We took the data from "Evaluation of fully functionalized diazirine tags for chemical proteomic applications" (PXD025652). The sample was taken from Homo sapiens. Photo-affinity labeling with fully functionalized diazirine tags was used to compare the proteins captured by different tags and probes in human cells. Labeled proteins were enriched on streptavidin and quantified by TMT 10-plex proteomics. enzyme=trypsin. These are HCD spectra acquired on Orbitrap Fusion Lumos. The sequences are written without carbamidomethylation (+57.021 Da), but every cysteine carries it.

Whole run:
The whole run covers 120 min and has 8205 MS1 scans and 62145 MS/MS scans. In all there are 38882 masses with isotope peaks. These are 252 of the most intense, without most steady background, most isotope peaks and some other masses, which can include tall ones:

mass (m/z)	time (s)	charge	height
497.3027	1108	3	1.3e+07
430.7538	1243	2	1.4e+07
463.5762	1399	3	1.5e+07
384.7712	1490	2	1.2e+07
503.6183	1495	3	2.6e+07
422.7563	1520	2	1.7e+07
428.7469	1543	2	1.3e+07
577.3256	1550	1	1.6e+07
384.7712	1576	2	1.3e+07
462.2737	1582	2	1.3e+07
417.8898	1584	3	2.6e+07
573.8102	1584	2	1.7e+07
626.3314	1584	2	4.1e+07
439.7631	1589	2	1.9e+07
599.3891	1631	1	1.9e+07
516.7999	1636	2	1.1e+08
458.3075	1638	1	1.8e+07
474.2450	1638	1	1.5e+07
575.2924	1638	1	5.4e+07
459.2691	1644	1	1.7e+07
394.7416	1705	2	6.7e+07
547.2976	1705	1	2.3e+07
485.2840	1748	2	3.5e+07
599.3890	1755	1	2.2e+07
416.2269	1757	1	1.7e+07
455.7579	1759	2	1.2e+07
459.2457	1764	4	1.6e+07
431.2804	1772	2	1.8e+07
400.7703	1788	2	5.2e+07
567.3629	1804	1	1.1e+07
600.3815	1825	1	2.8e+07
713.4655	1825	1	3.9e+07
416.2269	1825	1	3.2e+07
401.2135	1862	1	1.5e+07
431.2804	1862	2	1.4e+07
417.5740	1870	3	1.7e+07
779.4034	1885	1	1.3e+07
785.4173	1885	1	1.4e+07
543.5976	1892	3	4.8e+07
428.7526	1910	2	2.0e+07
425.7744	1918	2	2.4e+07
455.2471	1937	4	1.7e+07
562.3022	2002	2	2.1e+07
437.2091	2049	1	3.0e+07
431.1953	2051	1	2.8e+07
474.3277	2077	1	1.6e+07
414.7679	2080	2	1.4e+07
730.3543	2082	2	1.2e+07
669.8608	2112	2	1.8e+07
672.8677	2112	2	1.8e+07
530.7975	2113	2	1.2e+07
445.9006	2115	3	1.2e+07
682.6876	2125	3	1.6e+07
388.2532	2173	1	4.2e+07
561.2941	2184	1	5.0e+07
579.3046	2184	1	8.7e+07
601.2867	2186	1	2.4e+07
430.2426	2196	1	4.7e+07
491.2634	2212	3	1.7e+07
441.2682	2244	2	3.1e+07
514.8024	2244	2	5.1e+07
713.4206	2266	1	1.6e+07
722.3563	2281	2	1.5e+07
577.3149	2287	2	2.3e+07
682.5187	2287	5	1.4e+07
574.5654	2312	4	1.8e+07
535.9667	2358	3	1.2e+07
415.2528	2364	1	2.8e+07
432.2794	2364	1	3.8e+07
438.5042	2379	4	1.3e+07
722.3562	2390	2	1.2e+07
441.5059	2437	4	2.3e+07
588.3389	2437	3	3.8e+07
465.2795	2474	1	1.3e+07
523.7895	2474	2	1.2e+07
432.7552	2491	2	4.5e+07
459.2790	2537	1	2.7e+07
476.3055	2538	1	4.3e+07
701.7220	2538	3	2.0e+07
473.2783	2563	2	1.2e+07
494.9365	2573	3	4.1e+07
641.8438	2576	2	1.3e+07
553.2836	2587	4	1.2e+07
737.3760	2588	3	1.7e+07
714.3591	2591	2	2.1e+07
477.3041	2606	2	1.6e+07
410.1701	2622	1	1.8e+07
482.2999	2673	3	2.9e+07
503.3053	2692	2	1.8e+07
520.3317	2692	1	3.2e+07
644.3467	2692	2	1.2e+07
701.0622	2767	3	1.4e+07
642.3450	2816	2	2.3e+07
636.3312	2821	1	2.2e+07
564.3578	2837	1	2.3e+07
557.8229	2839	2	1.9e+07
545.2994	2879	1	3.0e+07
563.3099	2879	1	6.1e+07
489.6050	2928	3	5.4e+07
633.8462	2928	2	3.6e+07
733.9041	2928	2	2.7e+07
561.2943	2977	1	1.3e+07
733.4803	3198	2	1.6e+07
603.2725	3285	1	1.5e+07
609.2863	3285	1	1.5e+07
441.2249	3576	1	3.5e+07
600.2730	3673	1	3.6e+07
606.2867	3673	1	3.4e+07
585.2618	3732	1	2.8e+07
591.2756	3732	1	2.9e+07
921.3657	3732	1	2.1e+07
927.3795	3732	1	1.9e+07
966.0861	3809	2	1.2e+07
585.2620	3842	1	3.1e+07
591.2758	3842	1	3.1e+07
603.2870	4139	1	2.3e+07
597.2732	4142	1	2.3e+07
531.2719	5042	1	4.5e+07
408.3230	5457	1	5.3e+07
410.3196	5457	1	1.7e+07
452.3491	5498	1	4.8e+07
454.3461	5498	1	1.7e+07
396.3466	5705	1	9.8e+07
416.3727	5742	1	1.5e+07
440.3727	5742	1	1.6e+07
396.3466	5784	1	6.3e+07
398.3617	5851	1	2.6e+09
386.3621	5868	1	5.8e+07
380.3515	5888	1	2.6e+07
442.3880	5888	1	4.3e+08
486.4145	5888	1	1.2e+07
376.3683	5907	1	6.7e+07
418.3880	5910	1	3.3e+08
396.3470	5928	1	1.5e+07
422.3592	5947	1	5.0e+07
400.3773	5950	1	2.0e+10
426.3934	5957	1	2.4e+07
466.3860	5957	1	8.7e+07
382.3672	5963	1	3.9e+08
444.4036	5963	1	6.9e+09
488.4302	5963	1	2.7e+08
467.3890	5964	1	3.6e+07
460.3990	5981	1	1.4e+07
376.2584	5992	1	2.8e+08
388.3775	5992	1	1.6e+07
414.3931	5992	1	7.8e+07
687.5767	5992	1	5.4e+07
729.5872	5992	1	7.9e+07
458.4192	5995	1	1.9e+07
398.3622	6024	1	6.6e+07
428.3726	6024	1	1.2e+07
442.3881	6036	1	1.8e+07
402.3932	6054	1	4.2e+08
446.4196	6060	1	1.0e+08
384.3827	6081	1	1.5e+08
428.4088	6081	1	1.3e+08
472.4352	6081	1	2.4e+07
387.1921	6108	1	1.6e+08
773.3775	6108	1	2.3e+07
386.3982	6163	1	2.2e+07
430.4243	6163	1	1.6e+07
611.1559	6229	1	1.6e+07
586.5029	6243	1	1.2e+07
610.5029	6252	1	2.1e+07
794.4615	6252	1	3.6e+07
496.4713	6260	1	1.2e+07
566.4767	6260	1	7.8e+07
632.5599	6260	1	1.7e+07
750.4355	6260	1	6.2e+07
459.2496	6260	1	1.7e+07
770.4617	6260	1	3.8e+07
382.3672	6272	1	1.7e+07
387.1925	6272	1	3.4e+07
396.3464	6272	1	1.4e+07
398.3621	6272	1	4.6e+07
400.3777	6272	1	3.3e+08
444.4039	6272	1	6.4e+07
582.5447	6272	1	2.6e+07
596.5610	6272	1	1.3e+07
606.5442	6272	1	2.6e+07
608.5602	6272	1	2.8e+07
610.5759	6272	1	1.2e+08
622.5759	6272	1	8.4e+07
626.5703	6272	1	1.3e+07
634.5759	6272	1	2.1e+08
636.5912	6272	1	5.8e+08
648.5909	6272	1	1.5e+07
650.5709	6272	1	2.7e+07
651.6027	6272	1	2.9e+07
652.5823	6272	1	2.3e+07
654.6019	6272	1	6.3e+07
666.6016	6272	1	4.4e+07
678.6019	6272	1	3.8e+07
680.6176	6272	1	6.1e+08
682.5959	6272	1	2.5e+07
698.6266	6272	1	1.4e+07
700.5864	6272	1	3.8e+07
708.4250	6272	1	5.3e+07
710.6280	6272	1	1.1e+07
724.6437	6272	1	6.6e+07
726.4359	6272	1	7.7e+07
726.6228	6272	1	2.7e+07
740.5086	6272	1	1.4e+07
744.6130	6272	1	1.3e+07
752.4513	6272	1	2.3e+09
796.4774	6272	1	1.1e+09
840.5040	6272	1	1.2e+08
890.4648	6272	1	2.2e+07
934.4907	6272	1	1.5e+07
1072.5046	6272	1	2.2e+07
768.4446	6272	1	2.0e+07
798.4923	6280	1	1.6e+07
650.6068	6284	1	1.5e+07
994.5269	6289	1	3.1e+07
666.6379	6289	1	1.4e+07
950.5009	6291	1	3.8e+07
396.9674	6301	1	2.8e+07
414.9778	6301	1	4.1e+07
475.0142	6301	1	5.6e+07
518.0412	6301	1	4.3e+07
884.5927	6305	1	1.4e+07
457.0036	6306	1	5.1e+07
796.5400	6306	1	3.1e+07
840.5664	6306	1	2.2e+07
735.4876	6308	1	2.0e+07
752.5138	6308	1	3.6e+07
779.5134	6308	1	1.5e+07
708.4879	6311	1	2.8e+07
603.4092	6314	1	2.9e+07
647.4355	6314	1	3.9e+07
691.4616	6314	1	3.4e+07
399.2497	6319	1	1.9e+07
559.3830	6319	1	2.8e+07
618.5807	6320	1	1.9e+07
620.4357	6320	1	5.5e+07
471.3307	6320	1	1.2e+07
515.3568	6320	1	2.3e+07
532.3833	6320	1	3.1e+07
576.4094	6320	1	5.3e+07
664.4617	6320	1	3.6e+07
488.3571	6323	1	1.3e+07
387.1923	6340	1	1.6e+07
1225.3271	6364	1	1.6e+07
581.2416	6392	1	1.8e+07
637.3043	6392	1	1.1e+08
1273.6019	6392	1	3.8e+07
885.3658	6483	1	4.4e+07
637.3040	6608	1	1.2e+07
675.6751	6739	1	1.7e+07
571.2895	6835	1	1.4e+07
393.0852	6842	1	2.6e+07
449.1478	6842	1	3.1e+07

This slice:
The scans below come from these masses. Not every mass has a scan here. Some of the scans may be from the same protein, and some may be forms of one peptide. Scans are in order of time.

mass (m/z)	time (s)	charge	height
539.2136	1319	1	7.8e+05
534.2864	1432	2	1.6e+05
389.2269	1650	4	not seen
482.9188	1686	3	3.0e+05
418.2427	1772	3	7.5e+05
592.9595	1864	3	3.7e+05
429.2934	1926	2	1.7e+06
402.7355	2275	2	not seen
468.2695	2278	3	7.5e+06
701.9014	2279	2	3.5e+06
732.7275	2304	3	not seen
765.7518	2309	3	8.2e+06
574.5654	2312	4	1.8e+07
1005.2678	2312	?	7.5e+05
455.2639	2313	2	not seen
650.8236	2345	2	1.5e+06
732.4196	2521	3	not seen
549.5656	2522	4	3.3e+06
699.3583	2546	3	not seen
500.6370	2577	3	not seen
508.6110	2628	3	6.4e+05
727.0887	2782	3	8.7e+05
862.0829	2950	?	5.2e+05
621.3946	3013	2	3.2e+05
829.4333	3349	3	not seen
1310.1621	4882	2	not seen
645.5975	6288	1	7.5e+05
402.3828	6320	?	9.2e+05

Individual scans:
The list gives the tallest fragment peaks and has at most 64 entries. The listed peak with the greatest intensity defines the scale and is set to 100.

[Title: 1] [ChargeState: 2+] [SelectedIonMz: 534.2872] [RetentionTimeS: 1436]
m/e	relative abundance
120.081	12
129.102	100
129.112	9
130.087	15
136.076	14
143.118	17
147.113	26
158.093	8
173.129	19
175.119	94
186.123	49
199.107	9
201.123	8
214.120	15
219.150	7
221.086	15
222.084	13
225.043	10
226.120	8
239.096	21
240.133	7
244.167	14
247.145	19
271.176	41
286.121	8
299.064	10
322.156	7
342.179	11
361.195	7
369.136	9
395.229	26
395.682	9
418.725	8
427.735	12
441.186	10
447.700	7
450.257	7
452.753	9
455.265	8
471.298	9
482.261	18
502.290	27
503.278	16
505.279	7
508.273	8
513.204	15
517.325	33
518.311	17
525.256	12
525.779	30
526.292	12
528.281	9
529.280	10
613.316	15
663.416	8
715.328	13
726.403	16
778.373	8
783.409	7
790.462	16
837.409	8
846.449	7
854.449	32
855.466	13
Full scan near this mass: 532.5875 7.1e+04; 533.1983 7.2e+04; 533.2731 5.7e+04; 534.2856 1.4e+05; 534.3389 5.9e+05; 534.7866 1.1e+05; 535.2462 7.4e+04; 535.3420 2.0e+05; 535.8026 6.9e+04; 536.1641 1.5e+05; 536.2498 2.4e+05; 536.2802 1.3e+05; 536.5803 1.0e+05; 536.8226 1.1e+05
Peak annotations:
- y1 +R, 175.119
- y2 +M[+15.9949], 322.156
- y3 +K, 450.257
- y4 +Y, 613.316
- y5 +L, 726.403
- y6 +Q, 854.449
- y6^2, 427.735
- b2 +NV, 214.120
- b3 +Q, 342.179
- b4 +L, 455.265
- y1-NH3, 158.093
- y6-CH4SO, 790.462
- a2, 186.123
- parent-CH4SO^2, 502.290
- parent-NH3^2, 525.779
- imm Y, 136.076
Candidates, best first:
* NVQLYKM[+15.9949]R (confidence 0.99)

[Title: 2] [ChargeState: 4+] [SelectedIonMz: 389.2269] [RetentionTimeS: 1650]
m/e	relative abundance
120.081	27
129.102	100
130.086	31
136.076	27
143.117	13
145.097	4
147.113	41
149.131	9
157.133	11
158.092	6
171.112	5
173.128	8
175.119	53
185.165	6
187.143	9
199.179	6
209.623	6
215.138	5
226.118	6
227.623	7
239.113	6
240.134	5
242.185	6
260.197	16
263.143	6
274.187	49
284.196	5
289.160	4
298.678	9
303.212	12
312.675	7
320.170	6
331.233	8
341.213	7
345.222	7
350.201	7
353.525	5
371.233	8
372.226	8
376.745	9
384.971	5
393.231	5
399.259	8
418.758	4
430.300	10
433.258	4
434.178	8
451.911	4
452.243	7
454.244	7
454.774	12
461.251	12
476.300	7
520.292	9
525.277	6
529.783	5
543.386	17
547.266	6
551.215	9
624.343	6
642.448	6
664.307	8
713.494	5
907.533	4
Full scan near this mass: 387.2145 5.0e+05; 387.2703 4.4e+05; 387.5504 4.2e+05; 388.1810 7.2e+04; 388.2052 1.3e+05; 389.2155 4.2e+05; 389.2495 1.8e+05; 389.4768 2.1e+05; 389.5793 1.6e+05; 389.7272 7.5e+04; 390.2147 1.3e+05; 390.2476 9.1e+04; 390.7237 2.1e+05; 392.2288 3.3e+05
Peak annotations:
- y1 +R, 175.119
- y2 +K, 303.212
- y3^2 +D, 209.623
- y12^4, 350.201
- b6^2, 341.213
- b8^2 +VQ, 454.774
- y1-NH3, 158.092
- b3-NH3, 393.231
- parent-NH3^4, 384.971
Candidates, best first:
* RRPTLGVQLDDKR (confidence 0.50)
* KMRPTIKDHWLK via the M+1 peak (confidence 0.40)
Another precursor seems to contribute: SKTHAVLVALK, 3+, precursor 389.58. Ions: y1 147.113, y2 260.197, y3 331.233, y4 430.300, b5 525.277, y5 543.386, b6 624.343, y7 713.494, b9 907.533

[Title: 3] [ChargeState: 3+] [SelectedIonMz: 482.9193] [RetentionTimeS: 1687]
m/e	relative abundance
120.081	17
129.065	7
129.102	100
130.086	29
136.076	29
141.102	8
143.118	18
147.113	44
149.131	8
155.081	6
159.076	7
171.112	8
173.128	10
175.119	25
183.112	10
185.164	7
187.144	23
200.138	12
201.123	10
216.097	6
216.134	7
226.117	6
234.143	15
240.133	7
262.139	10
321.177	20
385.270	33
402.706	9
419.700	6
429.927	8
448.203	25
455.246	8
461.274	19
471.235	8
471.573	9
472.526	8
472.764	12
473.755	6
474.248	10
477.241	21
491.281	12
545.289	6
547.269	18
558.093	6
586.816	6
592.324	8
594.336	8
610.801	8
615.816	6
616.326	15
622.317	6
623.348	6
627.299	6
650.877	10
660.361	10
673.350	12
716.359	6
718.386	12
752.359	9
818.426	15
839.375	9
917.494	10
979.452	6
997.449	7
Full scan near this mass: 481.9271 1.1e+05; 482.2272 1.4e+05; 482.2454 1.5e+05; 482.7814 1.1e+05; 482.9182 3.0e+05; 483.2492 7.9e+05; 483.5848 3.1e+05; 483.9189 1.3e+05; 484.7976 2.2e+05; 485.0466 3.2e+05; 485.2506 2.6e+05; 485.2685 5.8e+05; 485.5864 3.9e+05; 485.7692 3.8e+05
Peak annotations:
- y1 +K, 147.113
- y2 +D, 262.139
- y4 +GE, 448.203
- y5 +V, 547.269
- y6 +L, 660.361
- y8 +GT, 818.426
- y9 +V, 917.494
- y12^2 +DAK, 616.326
- y13^2 +N, 673.350
- b2 +TN, 216.097
- y1-H2O, 129.102
- y1-NH3, 130.086
- parent-NH3^3, 477.241
Candidates, best first:
* TNDAKVGTLVGEDK (confidence 0.99)

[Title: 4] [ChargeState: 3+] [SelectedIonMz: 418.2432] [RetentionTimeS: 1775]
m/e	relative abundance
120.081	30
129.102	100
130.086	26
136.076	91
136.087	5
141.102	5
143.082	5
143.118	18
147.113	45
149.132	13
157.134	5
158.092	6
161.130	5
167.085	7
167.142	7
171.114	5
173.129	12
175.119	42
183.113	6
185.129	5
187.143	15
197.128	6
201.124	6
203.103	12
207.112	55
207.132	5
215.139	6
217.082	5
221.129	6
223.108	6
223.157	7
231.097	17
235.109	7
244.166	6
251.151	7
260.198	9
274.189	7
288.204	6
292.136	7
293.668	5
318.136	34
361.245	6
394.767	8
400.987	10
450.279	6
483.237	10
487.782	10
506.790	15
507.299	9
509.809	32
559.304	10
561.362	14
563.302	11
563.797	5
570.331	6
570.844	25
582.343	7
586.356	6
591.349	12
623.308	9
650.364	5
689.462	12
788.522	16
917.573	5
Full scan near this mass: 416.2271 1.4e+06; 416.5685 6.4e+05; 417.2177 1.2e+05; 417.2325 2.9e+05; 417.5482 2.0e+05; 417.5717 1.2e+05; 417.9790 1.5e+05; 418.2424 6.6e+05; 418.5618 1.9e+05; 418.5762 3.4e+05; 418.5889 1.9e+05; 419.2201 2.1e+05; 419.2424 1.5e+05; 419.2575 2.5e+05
Peak annotations:
- y1 +K, 147.113
- y2 +I, 260.198
- y3 +T, 361.245
- y5 +TV, 561.362
- y6 +K, 689.462
- y7 +V, 788.522
- y7^2, 394.767
- y8 +E, 917.573
- y9^2 +T, 509.809
- y10^2 +Y, 591.349
- b2 +AY, 235.109
- y1-H2O, 129.102
- y1-NH3, 130.086
- y8-H2O^2, 450.279
- y10-H2O^2, 582.343
- a2, 207.112
- imm Y, 136.076
Candidates, best first:
* AYTEVKTVTIK (confidence 0.99)

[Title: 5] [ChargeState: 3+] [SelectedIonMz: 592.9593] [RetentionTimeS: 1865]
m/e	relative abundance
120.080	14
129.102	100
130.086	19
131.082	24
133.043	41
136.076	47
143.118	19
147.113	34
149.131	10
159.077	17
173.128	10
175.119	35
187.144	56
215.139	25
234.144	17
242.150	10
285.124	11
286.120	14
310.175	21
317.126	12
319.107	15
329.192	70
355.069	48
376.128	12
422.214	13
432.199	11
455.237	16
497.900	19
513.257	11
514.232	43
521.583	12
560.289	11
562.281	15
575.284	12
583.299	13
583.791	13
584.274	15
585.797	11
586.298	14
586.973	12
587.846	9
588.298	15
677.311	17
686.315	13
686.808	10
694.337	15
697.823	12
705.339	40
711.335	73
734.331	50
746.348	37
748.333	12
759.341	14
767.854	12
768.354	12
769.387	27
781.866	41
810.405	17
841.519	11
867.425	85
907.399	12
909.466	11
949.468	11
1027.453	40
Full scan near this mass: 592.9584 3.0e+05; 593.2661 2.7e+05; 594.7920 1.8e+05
Peak annotations:
- y1 +K, 147.113
- y2 +S, 234.144
- y12^2, 697.823
- y13^2 +P, 746.348
- y13^3, 497.900
- y14^2 +A, 781.866
- y14^3, 521.583
- b2 +TI, 215.139
- y1-H2O, 129.102
- y1-NH3, 130.086
- a2, 187.144
- imm C(cam), 133.043
Candidates, best first:
* TIAPCQKAMQDAEVSK (confidence 0.90)

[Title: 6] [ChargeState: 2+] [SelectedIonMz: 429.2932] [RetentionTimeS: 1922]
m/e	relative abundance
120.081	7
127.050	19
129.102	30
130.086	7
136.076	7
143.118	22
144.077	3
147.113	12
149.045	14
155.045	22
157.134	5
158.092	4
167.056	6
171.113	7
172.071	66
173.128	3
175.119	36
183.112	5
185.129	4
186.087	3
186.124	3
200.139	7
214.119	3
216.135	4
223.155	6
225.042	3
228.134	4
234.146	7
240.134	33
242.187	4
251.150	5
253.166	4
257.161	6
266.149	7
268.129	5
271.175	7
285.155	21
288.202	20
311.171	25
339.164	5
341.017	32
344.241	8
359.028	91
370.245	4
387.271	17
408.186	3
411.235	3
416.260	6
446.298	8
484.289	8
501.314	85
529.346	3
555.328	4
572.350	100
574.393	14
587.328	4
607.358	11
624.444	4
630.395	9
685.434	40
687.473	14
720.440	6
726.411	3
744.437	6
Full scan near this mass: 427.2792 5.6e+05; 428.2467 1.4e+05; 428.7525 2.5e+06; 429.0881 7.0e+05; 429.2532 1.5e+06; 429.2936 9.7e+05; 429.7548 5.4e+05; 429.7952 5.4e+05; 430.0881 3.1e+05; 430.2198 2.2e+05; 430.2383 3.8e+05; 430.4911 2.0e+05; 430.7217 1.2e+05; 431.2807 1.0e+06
Peak annotations:
- y1 +K, 147.113
- y2 +S, 234.146
- y4 +LV, 446.298
- y5 +K, 574.393
- y6 +I, 687.473
- y6^2, 344.241
- b2 +GL, 171.113
- b6, 624.444
- y1-H2O, 129.102
- y1-NH3, 130.086
- y2-H2O, 216.135
- a2, 143.118
Candidates, best first:
* GLIKLVSK (confidence 0.90)

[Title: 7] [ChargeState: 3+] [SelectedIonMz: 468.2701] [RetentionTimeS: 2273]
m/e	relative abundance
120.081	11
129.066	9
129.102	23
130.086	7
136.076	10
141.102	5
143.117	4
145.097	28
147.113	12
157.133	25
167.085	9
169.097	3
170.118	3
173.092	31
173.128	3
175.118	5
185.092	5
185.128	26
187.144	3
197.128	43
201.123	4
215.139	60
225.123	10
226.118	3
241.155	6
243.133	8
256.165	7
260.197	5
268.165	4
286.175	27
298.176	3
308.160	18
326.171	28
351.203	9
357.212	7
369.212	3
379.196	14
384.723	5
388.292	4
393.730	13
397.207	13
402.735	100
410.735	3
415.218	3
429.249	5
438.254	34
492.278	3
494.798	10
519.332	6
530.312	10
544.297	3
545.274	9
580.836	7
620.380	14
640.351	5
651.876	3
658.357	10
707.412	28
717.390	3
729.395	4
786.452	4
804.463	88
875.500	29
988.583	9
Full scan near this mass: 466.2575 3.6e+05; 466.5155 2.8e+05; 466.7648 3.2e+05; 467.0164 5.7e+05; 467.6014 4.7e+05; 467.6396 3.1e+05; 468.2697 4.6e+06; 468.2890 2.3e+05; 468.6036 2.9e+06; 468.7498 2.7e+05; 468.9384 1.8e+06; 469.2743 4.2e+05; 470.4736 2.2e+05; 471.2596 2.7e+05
Peak annotations:
- y1 +K, 147.113
- y2 +I, 260.197
- y3 +K, 388.292
- y4 +M, 519.332
- y5 +T, 620.380
- y6 +S, 707.412
- y7 +P, 804.463
- y7^2, 402.735
- y8 +A, 875.500
- y8^2, 438.254
- y9 +L, 988.583
- y9^2, 494.798
- y10^2 +A, 530.312
- y11^2 +T, 580.836
- b2 +EI, 243.133
- b4 +TA, 415.218
- y1-H2O, 129.102
- y1-NH3, 130.086
- y7-H2O, 786.452
- y7-H2O^2, 393.730
- y8-H2O^2, 429.249
- b2-H2O, 225.123
- b3-H2O, 326.171
- b4-H2O, 397.207
- a2, 215.139
- internal AP-CO, 141.102
- internal TA-CO, 145.097
- internal AL-CO, 157.133
- internal AP, 169.097
- internal TA, 173.092
- internal PS, 185.092
- internal AL, 185.128
- internal ALA, 256.165
- internal ITA-H2O, 268.165
- internal ITA, 286.175
- internal TALA, 357.212
- internal LAPS, 369.212
- internal PSTMK, 545.274
- internal PSTMKI, 658.357
Candidates, best first:
* EITALAPSTMKIK (confidence 0.99)

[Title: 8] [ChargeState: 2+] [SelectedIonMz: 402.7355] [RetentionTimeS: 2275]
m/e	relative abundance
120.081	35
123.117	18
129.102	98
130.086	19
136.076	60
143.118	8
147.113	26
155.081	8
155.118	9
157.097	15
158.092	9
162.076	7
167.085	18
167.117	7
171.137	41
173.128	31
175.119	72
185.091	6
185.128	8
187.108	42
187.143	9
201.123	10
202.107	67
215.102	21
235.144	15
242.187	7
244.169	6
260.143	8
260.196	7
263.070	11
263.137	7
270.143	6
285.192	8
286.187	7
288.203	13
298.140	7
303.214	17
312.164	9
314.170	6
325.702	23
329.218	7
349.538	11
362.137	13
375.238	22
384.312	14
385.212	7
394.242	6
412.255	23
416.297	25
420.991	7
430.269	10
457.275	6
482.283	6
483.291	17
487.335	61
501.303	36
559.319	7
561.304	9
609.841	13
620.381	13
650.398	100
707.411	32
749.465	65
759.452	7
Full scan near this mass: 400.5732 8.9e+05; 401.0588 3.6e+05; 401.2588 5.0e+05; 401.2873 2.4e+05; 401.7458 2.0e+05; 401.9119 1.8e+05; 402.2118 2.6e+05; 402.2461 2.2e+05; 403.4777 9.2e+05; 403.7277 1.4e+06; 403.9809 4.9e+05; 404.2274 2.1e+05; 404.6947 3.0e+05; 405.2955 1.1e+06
Peak annotations:
- y1 +K, 147.113
- y2 +I, 260.196
- y5 +TMK, 620.381
- y6 +S, 707.411
- b2 +PS, 185.091
- y1-H2O, 129.102
- y1-NH3, 130.086
- y2-H2O, 242.187
- a2, 157.097
Candidates, best first:
* PSTMKIK (confidence 0.35)
* PSTMKLK (confidence 0.05)

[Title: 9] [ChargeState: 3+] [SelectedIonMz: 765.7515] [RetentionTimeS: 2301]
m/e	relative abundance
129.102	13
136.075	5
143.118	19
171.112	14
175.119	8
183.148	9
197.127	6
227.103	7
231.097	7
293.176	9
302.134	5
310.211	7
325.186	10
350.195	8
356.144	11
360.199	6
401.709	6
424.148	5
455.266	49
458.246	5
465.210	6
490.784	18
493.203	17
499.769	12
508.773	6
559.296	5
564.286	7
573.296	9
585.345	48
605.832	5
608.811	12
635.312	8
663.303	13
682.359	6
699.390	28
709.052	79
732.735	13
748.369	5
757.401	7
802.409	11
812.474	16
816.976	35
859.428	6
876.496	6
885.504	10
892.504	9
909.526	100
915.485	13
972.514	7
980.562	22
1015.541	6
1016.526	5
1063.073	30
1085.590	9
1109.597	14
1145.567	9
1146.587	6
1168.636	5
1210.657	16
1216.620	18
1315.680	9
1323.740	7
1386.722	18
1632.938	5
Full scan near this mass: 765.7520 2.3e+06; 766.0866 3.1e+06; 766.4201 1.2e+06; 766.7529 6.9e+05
Peak annotations:
- y1 +R, 175.119
- y3 +AN, 360.199
- y5 +PK, 585.345
- y5^2, 293.176
- y6 +N, 699.390
- y6^2, 350.195
- y7 +L, 812.474
- y8 +P, 909.526
- y8^2, 455.266
- y9 +A, 980.562
- y9^2, 490.784
- y10 +E, 1109.597
- y11 +T, 1210.657
- y11^2, 605.832
- y12 +L, 1323.740
- y15 +PVL, 1632.938
- y15^2, 816.976
- y16^2 +H, 885.504
- y19^2 +PEE, 1063.073
- y19^3, 709.052
- y20^3 +A, 732.735
- b2 +VA, 171.112
- b6, 663.303
- b8 +PV, 859.428
- b9 +L, 972.514
- b10 +L, 1085.590
- b12 +TE, 1315.680
- b13 +A, 1386.722
- y6-NH3, 682.359
- y8-NH3, 892.504
- y16-H2O^2, 876.496
- b11-H2O, 1168.636
- a2, 143.118
- a6, 635.312
- internal PV, 197.127
- internal PE, 227.103
- internal TE, 231.097
- internal TEA, 302.134
- internal PVL, 310.211
- internal PLN, 325.186
- internal PEE, 356.144
- internal PEEH, 493.203
Candidates, best first:
* VAPEEHPVLLTEAPLNPKANR (confidence 0.99)

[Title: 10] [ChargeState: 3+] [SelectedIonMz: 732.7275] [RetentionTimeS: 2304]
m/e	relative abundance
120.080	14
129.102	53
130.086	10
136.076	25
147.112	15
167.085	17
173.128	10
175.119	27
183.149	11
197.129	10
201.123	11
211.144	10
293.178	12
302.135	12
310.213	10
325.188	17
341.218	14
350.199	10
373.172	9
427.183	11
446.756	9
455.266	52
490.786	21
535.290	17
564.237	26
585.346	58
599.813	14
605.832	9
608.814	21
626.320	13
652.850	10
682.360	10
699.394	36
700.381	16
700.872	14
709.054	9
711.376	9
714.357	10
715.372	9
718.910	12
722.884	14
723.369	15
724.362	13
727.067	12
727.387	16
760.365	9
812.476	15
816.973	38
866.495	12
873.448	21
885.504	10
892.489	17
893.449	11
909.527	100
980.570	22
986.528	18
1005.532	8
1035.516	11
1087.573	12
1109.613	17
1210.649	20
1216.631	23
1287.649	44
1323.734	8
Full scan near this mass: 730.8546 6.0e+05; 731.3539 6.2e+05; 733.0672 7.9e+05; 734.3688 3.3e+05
Relative to scan 9, the neutral mass is about 99.07 Da lighter. Shared peaks include scan 9's y9^2, y10, y11, y11^2, y12, y15^2, y16^2 and y19^3. Moved by the same mass: that scan's b6 to 564.237 (b5 here), b8 to 760.365 (b7 here), b9 to 873.448 (b8 here), b10 to 986.528 (b9 here), b12 to 1216.631 (b11 here).
Peak annotations:
- y1 +R, 175.119
- y5, 585.346
- y5^2, 293.178
- y6 +N, 699.394
- y6^2, 350.199
- y7 +L, 812.476
- y8 +P, 909.527
- y8^2, 455.266
- y9 +A, 980.570
- y9^2, 490.786
- y10 +E, 1109.613
- y11 +T, 1210.649
- y11^2, 605.832
- y12 +L, 1323.734
- y13^2 +L, 718.910
- y15^2 +PV, 816.973
- y16^2 +H, 885.504
- y19^3 +PEE, 709.054
- b4, 427.183
- b5 +H, 564.237
- b7 +PV, 760.365
- b8 +L, 873.448
- b9 +L, 986.528
- b10 +T, 1087.573
- b11 +E, 1216.631
- b11^2, 608.814
- b12 +A, 1287.649
- y6-NH3, 682.360
- y8-NH3, 892.489
- y8-NH3^2, 446.756
- y18-H2O^2, 1005.532
- b10-H2O^2, 535.290
- b11-H2O^2, 599.813
- parent-NH3^3, 727.067
- internal PL-CO, 183.149
- internal PV, 197.129
- internal PL, 211.144
- internal TEA, 302.135
- internal PVL, 310.213
- internal PLN, 325.188
Candidates, best first:
* APEEHPVLLTEAPLNPKANR (confidence 0.99)

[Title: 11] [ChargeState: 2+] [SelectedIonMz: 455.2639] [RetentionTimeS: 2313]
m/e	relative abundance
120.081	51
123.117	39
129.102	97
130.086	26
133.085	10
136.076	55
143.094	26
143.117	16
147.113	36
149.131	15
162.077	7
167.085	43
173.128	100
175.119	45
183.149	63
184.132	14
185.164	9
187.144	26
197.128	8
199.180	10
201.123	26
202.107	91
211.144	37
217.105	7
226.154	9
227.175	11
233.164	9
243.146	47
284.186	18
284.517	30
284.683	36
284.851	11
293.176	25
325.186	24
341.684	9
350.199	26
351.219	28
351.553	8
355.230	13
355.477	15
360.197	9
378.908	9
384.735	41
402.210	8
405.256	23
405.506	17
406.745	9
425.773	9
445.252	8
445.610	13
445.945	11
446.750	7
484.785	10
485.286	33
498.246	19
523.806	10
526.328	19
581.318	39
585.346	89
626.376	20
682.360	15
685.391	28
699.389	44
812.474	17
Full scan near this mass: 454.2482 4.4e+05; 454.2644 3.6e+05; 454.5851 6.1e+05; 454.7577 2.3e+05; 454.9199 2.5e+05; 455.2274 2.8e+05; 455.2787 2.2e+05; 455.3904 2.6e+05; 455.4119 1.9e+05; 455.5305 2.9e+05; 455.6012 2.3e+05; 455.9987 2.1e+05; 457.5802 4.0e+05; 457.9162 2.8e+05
Against scan 10, the neutral mass is about 1286.65 Da lighter. Recurring here: scan 10's y1, y5, y5^2, y6, y6^2 and y7.
Peak annotations:
- y1 +R, 175.119
- y3 +AN, 360.197
- y5 +PK, 585.346
- y5^2, 293.176
- y6 +N, 699.389
- y6^2, 350.199
- y7 +L, 812.474
- y7^2, 406.745
- b2 +PL, 211.144
- b3 +N, 325.186
- y6-NH3, 682.360
- y6-NH3^2, 341.684
- a2, 183.149
- parent-NH3^2, 446.750
Candidates, best first:
* PLNPKANR (confidence 0.98)

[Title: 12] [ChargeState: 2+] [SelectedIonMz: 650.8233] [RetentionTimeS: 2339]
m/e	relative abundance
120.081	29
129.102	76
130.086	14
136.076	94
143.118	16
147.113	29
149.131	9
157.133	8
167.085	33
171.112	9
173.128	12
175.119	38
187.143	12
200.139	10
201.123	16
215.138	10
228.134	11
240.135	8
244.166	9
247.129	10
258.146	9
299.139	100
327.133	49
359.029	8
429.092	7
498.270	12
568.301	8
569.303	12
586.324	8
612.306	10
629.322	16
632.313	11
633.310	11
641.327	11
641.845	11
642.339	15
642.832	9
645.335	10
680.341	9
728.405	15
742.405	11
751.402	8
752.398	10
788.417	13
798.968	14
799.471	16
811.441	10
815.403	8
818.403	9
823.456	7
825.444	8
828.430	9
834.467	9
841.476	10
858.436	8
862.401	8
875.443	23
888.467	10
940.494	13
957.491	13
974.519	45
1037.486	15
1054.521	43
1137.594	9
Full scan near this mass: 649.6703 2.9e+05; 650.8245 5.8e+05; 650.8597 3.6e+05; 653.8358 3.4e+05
Peak annotations:
- y2 +ID, 247.129
- y7, 788.417
- y8 +S, 875.443
- y9 +V, 974.519
- y10 +Y, 1137.594
- y10^2, 569.303
- b2 +YY, 327.133
- b5 +VSK, 641.327
- b7 +GL, 811.441
- b8 +E, 940.494
- b9 +N, 1054.521
- y8-NH3, 858.436
- y9-NH3, 957.491
- b6-H2O, 680.341
- b9-NH3, 1037.486
- a2, 299.139
- internal GL-CO, 143.118
- internal GL, 171.112
- internal NI-CO, 200.139
- internal NI, 228.134
- imm Y, 136.076
Candidates, best first:
* YYVSKGLENID (confidence 0.99)

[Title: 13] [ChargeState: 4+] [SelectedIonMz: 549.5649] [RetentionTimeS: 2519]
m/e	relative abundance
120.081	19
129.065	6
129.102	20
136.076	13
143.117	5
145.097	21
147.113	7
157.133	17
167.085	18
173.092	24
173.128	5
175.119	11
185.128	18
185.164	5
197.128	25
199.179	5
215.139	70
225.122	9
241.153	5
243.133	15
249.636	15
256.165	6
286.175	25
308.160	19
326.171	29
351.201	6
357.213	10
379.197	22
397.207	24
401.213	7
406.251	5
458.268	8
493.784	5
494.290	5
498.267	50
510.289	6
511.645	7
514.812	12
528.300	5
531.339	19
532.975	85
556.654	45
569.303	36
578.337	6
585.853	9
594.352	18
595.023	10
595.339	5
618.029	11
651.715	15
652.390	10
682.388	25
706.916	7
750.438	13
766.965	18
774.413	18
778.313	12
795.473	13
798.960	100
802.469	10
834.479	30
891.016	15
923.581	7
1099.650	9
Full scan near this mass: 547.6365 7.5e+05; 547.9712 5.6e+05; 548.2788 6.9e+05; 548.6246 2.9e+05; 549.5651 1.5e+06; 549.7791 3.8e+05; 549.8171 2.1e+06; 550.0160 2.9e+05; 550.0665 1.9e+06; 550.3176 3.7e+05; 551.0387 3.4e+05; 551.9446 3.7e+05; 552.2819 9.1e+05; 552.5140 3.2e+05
Against scan 7, the neutral mass is about 792.44 Da heavier. The peaks in common include scan 7's b2. Moved by the same mass, divided by the ion's charge: scan 7's y7^2 to 798.960 (y14^2 here), y8^2 to 834.479 (y15^2 here), y9^2 to 891.016 (y16^2 here).
Peak annotations:
- y1 +R, 175.119
- y3 +PE, 401.213
- y4 +P, 498.267
- y4^2, 249.636
- y5 +A, 569.303
- y6 +I, 682.388
- y7 +I, 795.473
- y12^2, 706.916
- y13^2 +S, 750.438
- y14^2 +P, 798.960
- y14^3, 532.975
- y15^2 +A, 834.479
- y15^3, 556.654
- y16^2 +L, 891.016
- y16^3, 594.352
- y17^3 +A, 618.029
- y18^3 +T, 651.715
- b2 +EI, 243.133
- b5 +TAL, 528.300
- y14-CH4SO^2, 766.965
- b2-H2O, 225.122
- b3-H2O, 326.171
- b4-H2O, 397.207
- b5-H2O, 510.289
- a2, 215.139
- internal TA-CO, 145.097
- internal AL-CO, 157.133
- internal TA, 173.092
- internal AL, 185.128
- internal ALA, 256.165
- internal ITA, 286.175
- internal TALA, 357.213
Candidates, best first:
* EITALAPSTM[+15.9949]KIKIIAPPER (confidence 0.99)

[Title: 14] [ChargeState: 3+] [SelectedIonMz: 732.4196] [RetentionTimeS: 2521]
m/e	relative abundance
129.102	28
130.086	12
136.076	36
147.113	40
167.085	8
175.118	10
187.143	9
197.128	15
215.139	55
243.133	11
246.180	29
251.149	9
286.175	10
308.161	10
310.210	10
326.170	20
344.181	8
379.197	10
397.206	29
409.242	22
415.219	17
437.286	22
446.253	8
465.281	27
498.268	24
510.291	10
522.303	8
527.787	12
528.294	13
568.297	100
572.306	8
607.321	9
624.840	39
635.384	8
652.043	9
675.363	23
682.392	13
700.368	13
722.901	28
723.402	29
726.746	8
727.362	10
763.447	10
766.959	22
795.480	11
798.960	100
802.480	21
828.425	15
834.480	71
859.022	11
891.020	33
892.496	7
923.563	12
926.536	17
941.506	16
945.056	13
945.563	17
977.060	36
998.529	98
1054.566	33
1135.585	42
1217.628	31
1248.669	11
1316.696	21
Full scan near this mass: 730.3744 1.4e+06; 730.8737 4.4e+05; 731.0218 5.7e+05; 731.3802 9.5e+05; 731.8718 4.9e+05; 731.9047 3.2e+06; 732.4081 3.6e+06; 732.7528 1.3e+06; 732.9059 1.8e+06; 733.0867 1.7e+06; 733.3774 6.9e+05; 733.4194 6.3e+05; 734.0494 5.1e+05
The same neutral mass as scan 13, at another charge and at about the same time. The peaks in common include that scan's b5, y1, y4, y6, y7, y14^2, y15^2 and y16^2.
Peak annotations:
- y1 +R, 175.118
- y4 +PPE, 498.268
- y6 +IA, 682.392
- y7 +I, 795.480
- y8 +K, 923.563
- y14^2, 798.960
- y15^2 +A, 834.480
- y16^2 +L, 891.020
- y17^2 +A, 926.536
- y18^2 +T, 977.060
- b2 +EI, 243.133
- b3 +T, 344.181
- b4 +A, 415.219
- b5 +L, 528.294
- y14-CH4SO^2, 766.959
- y15-CH4SO^2, 802.480
- y16-CH4SO^2, 859.022
- b3-H2O, 326.170
- b4-H2O, 397.206
- b5-H2O, 510.291
- a2, 215.139
- parent-NH3^3, 726.746
- internal ITA, 286.175
Candidates, best first:
* EITALAPSTM[+15.9949]KIKIIAPPER (confidence 0.99)
Another precursor seems to contribute: LTLHGLQQYYVK, 2+, precursor 731.90. Ions: y1 147.113, y2 246.180, y3 409.242, b4 465.281, b5 522.303, y4 572.306, b6 635.384, y5 700.368, b7 763.447, y6 828.425, y7 941.506, y8 998.529, b9 1054.566, y9 1135.585, b10 1217.628, y10 1248.669, b11 1316.696

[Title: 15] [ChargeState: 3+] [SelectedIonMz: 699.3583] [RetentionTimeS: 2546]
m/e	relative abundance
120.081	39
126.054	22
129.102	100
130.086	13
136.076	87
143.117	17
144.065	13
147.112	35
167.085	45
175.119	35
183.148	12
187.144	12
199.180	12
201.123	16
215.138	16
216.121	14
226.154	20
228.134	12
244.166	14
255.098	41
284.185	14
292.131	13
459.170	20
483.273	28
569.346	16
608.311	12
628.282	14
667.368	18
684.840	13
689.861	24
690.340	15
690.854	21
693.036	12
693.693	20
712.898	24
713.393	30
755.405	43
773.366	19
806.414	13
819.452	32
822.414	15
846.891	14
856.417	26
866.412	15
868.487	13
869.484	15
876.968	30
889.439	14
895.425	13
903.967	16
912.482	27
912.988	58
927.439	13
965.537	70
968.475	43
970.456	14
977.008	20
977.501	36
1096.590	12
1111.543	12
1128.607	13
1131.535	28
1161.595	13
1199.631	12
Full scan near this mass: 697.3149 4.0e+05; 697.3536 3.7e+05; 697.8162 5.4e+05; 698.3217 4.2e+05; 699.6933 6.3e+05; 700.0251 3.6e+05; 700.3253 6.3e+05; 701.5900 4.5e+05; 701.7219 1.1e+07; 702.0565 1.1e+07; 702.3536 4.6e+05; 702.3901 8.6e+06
Peak annotations:
- y1 +K, 147.112
- y5, 569.346
- y7 +AD, 755.405
- y8 +L, 868.487
- y9 +P, 965.537
- y9^2, 483.273
- y10 +Y, 1128.607
- y11 +A, 1199.631
- y13^2 +PK, 712.898
- y15^2 +VN, 819.452
- y16^2 +D, 876.968
- y17^2 +A, 912.482
- y18^2 +E, 977.008
- b1 +[+42.0106]-T, 144.065
- b4 +EAD, 459.170
- b9, 968.475
- b10 +Y, 1131.535
- y1-H2O, 129.102
- y1-NH3, 130.086
- y17-NH3^2, 903.967
- b2-H2O, 255.098
- parent-NH3^3, 693.693
- internal LT-CO, 187.144
- internal LT, 215.138
- internal PK, 226.154
- imm Y, 136.076
- y13^2 13C, 713.393
- y17^2 13C, 912.988
Candidates, best first:
* [+42.0106]-TEADVNPKAYPLADAHLTK (confidence 0.99)

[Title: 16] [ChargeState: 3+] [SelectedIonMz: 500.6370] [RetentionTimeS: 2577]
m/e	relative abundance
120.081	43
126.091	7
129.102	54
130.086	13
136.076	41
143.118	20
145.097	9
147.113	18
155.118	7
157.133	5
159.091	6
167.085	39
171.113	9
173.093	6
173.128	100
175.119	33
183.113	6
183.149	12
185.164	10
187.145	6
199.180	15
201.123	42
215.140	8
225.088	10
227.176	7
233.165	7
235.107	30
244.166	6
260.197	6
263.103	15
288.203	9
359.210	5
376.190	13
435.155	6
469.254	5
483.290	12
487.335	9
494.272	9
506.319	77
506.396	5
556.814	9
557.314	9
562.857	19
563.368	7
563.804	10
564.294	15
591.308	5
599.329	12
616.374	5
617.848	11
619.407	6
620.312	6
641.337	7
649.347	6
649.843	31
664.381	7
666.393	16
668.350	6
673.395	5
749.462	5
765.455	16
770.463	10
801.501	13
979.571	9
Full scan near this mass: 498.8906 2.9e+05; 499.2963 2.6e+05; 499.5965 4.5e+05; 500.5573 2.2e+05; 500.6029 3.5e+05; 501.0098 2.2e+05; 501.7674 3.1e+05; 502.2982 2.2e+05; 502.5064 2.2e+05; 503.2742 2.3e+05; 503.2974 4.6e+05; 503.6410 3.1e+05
Peak annotations:
- y1 +R, 175.119
- y5, 616.374
- y7 +GK, 801.501
- y9^2 +PI, 506.319
- y10^2 +I, 562.857
- y11^2 +L, 619.407
- b2 +DF, 263.103
- b3 +L, 376.190
- a2, 235.107
- imm F, 120.081
Candidates, best first:
* DFLIPIGKAKIER (confidence 0.99)

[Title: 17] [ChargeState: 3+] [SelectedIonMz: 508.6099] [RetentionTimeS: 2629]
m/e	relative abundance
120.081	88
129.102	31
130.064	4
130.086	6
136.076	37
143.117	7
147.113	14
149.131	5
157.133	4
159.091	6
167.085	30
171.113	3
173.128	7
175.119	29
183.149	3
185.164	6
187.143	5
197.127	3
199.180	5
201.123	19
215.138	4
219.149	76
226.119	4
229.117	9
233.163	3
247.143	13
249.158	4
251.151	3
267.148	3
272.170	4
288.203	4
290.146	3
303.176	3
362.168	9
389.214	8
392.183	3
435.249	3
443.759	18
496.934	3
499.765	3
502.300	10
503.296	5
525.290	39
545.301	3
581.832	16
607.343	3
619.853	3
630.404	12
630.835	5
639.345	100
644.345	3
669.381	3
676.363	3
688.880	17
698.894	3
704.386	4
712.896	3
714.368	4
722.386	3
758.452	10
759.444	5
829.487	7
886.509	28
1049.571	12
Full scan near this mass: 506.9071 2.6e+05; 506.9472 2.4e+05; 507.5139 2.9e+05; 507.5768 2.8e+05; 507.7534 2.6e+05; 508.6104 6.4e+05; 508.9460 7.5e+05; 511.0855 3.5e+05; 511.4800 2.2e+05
Peak annotations:
- y1 +R, 175.119
- y2 +D, 290.146
- y3 +V, 389.214
- y4 +I, 502.300
- y6 +QK, 758.452
- y7 +A, 829.487
- y8 +G, 886.509
- y8^2, 443.759
- y9 +Y, 1049.571
- y9^2, 525.290
- y10^2 +L, 581.832
- y11^2 +D, 639.345
- y12^2 +V, 688.880
- b2 +FV, 247.143
- b3 +D, 362.168
- y8-NH3^2, 435.249
- y11-NH3^2, 630.835
- a2, 219.149
- internal DL-CO, 201.123
- internal DL, 229.117
- internal DLY, 392.183
- imm F, 120.081
- imm Y, 136.076
Candidates, best first:
* FVDLYGAQKIVDR (confidence 0.99)

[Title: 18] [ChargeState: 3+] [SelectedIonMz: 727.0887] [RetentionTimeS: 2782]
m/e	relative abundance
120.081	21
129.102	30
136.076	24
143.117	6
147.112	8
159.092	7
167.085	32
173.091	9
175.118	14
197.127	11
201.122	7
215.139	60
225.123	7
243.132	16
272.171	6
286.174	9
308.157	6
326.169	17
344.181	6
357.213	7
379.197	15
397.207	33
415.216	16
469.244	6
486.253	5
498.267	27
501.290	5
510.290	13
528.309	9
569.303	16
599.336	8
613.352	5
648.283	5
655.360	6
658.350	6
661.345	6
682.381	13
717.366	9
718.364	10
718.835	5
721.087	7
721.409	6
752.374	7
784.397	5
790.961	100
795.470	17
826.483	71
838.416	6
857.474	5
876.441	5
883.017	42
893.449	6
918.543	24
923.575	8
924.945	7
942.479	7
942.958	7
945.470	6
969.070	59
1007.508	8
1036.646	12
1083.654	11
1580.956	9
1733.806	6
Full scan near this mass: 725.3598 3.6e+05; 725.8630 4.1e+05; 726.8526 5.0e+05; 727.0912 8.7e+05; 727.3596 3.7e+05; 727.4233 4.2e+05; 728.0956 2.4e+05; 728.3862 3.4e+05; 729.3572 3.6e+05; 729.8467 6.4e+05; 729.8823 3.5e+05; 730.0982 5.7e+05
Against scan 13, this peptide measures about 15.99 Da lighter. The peaks in common include scan 13's b2, b5, y1, y4, y5, y6 and y7. Shifted by that mass, divided by the ion's charge: scan 13's y14^2 to 790.961, y15^2 to 826.483, y16^2 to 883.017.
Peak annotations:
- y1 +R, 175.118
- y4 +PPE, 498.267
- y5 +A, 569.303
- y6 +I, 682.381
- y7 +I, 795.470
- y8 +K, 923.575
- y9 +I, 1036.646
- y14^2, 790.961
- y15^2 +A, 826.483
- y16^2 +L, 883.017
- y17^2 +A, 918.543
- y18^2 +T, 969.070
- b2 +EI, 243.132
- b3 +T, 344.181
- b4 +A, 415.216
- b5 +L, 528.309
- b6 +A, 599.336
- b2-H2O, 225.123
- b3-H2O, 326.169
- b4-H2O, 397.207
- b5-H2O, 510.290
- a2, 215.139
- parent-H2O^3, 721.087
- parent-NH3^3, 721.409
- internal TA, 173.091
- internal ITA, 286.174
- internal TALA, 357.213
Candidates, best first:
* EITALAPSTMKIKIIAPPER (confidence 0.99)

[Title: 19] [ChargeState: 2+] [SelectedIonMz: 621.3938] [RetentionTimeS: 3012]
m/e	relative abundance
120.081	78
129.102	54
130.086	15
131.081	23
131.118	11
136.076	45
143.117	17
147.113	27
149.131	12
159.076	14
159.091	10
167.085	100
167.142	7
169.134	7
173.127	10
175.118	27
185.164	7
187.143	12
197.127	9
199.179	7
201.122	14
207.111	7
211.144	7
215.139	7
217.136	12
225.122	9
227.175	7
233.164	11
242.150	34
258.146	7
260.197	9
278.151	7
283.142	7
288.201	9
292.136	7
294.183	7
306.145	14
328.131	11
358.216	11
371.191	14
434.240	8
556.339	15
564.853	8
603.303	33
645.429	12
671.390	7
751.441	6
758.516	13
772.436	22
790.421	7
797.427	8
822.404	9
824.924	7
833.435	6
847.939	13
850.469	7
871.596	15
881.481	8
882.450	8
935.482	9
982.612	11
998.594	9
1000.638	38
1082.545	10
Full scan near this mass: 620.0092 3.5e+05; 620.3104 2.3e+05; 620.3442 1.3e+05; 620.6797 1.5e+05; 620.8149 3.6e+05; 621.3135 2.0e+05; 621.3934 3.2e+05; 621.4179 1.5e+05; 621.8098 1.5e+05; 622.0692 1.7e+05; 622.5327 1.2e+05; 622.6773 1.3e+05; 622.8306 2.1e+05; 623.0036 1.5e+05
Peak annotations:
- y1 +K, 147.113
- y2 +I, 260.197
- y6, 645.429
- y7 +L, 758.516
- y8 +L, 871.596
- y9 +E, 1000.638
- y10^2 +Q, 564.853
- b2 +LQ, 242.150
- b3 +E, 371.191
- y1-H2O, 129.102
- y1-NH3, 130.086
- y10-NH3^2, 556.339
- b2-NH3, 225.122
Candidates, best first:
* LQELLSKGLIK (confidence 0.99)

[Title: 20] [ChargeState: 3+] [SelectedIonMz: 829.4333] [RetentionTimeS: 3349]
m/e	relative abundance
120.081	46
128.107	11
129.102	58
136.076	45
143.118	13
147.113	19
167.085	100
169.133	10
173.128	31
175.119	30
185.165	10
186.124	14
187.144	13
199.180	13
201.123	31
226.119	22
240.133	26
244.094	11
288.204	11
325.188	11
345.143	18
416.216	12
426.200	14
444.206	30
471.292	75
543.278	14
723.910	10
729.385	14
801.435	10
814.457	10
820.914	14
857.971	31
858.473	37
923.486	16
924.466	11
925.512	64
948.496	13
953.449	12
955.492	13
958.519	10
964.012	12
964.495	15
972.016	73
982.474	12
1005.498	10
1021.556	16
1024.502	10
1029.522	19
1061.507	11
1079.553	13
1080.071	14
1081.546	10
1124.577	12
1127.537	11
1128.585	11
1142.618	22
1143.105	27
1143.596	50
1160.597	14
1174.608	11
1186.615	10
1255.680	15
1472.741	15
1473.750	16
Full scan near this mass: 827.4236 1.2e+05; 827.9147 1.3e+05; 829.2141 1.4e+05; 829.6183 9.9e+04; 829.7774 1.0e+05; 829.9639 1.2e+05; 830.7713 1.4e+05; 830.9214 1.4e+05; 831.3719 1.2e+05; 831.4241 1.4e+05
Peak annotations:
- y1 +K, 147.113
- y4 +PQV, 471.292
- y9, 1029.522
- y10 +L, 1142.618
- y11 +I, 1255.680
- y15^2, 857.971
- y16^2 +M, 923.486
- y17^2 +P, 972.016
- y18^2 +V, 1021.556
- y21^2 +GAD, 1143.105
- b2 +VT, 201.123
- b5 +GAD, 444.206
- b6 +V, 543.278
- y1-H2O, 129.102
- b3-H2O, 240.133
- b5-H2O, 426.200
- a2, 173.128
- a5, 416.216
- internal GAD, 244.094
- internal PQV, 325.188
- internal TGAD, 345.143
- imm Y, 136.076
- y15^2 13C, 858.473
Candidates, best first:
* VTGADVPMPYAKILEDNSIPQVK via the M+1 peak (confidence 0.90)

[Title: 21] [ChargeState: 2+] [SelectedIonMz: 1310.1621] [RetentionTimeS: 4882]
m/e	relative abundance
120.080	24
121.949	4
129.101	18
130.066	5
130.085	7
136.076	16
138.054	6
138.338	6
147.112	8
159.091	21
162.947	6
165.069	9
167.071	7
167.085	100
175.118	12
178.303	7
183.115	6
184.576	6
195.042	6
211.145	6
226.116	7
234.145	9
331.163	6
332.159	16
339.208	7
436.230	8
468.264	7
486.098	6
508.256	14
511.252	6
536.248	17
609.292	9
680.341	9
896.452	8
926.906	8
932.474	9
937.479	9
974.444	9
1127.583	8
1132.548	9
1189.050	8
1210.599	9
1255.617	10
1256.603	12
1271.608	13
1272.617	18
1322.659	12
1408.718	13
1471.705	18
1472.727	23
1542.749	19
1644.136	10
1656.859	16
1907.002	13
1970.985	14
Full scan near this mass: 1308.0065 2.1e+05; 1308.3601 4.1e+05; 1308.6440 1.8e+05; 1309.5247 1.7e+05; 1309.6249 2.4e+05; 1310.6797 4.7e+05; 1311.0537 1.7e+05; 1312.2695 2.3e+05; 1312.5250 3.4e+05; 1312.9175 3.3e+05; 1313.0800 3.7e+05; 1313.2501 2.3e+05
Peak annotations:
- y1 +K, 147.112
- y2 +S, 234.145
- y5 +M[+15.9949]WI, 680.341
- y10, 1271.608
- y12 +SL, 1471.705
- y13 +A, 1542.749
- b4, 536.248
- y1-H2O, 129.101
- y1-NH3, 130.085
- b3-H2O, 332.159
- a4, 508.256
- imm F, 120.080
- imm Y, 136.076
- imm W, 159.091
- y10 13C, 1272.617
Candidates, best first:
* YSVWIGGSILASLSTFQQM[+15.9949]WISK via the M+1 peak (confidence 0.45)

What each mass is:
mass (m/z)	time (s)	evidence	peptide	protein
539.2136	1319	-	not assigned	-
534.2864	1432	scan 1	NVQLYKM[+15.9949]R	PSMB2
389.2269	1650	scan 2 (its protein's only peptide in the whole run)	RRPTLGVQLDDKR (uncertain)	THOC5, if the peptide is right (rests on one peptide)
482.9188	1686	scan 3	TNDAKVGTLVGEDK	NDUFA12
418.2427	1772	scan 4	AYTEVKTVTIK	ALDH1B1
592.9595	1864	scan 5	TIAPCQKAMQDAEVSK	HSPA9
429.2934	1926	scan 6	GLIKLVSK	RPS25
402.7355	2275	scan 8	PSTMKIK (only a guess)	ACTG1 (or a close relative), if the peptide is right
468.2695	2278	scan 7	EITALAPSTMKIK	ACTG1 (or a close relative)
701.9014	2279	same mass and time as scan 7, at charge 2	EITALAPSTMKIK	ACTG1 (or a close relative)
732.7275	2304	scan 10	APEEHPVLLTEAPLNPKANR	ACTG1 (or a close relative)
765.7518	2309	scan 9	VAPEEHPVLLTEAPLNPKANR	ACTG1 (or a close relative)
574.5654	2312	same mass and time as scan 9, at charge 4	VAPEEHPVLLTEAPLNPKANR	ACTG1 (or a close relative)
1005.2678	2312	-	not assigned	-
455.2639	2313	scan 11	PLNPKANR	ACTG1 (or a close relative)
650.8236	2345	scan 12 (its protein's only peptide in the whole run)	YYVSKGLENID	NDUFA1 (rests on one peptide)
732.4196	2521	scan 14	EITALAPSTM[+15.9949]KIKIIAPPER	ACTG1 (or a close relative)
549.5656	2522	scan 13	EITALAPSTM[+15.9949]KIKIIAPPER	ACTG1 (or a close relative)
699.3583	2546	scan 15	[+42.0106]-TEADVNPKAYPLADAHLTK	SNU13
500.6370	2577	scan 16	DFLIPIGKAKIER	PDHB
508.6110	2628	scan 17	FVDLYGAQKIVDR	HADHA
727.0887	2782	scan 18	EITALAPSTMKIKIIAPPER	ACTG1 (or a close relative)
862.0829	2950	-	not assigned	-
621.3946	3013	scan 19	LQELLSKGLIK	RPS25
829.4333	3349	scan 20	VTGADVPMPYAKILEDNSIPQVK via the M+1 peak	PDHB
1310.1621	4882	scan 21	YSVWIGGSILASLSTFQQM[+15.9949]WISK via the M+1 peak (only a guess)	ACTG1 (or a close relative), if the peptide is right
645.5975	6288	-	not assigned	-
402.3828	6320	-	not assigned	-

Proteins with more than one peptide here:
- Scans 6 and 19: 2 peptides of Small ribosomal subunit protein eS25 (RPS25, P62851). These scans cover residues 88-102 of its 125 residues.
- Scans 7, 9, 10, 11, 13, 14 and 18: 5 peptides of Actin, cytoplasmic 2 (ACTG1, P63261). These scans cover residues 96-116 and 316-335 of its 375 residues. Each could also come from a close relative. Scans 8 and 21 may belong here too.
- Scans 16 and 20: 2 peptides of Pyruvate dehydrogenase E1 component subunit beta, mitochondrial (PDHB, P11177). These scans cover residues 220-232 and 325-347 of its 359 residues.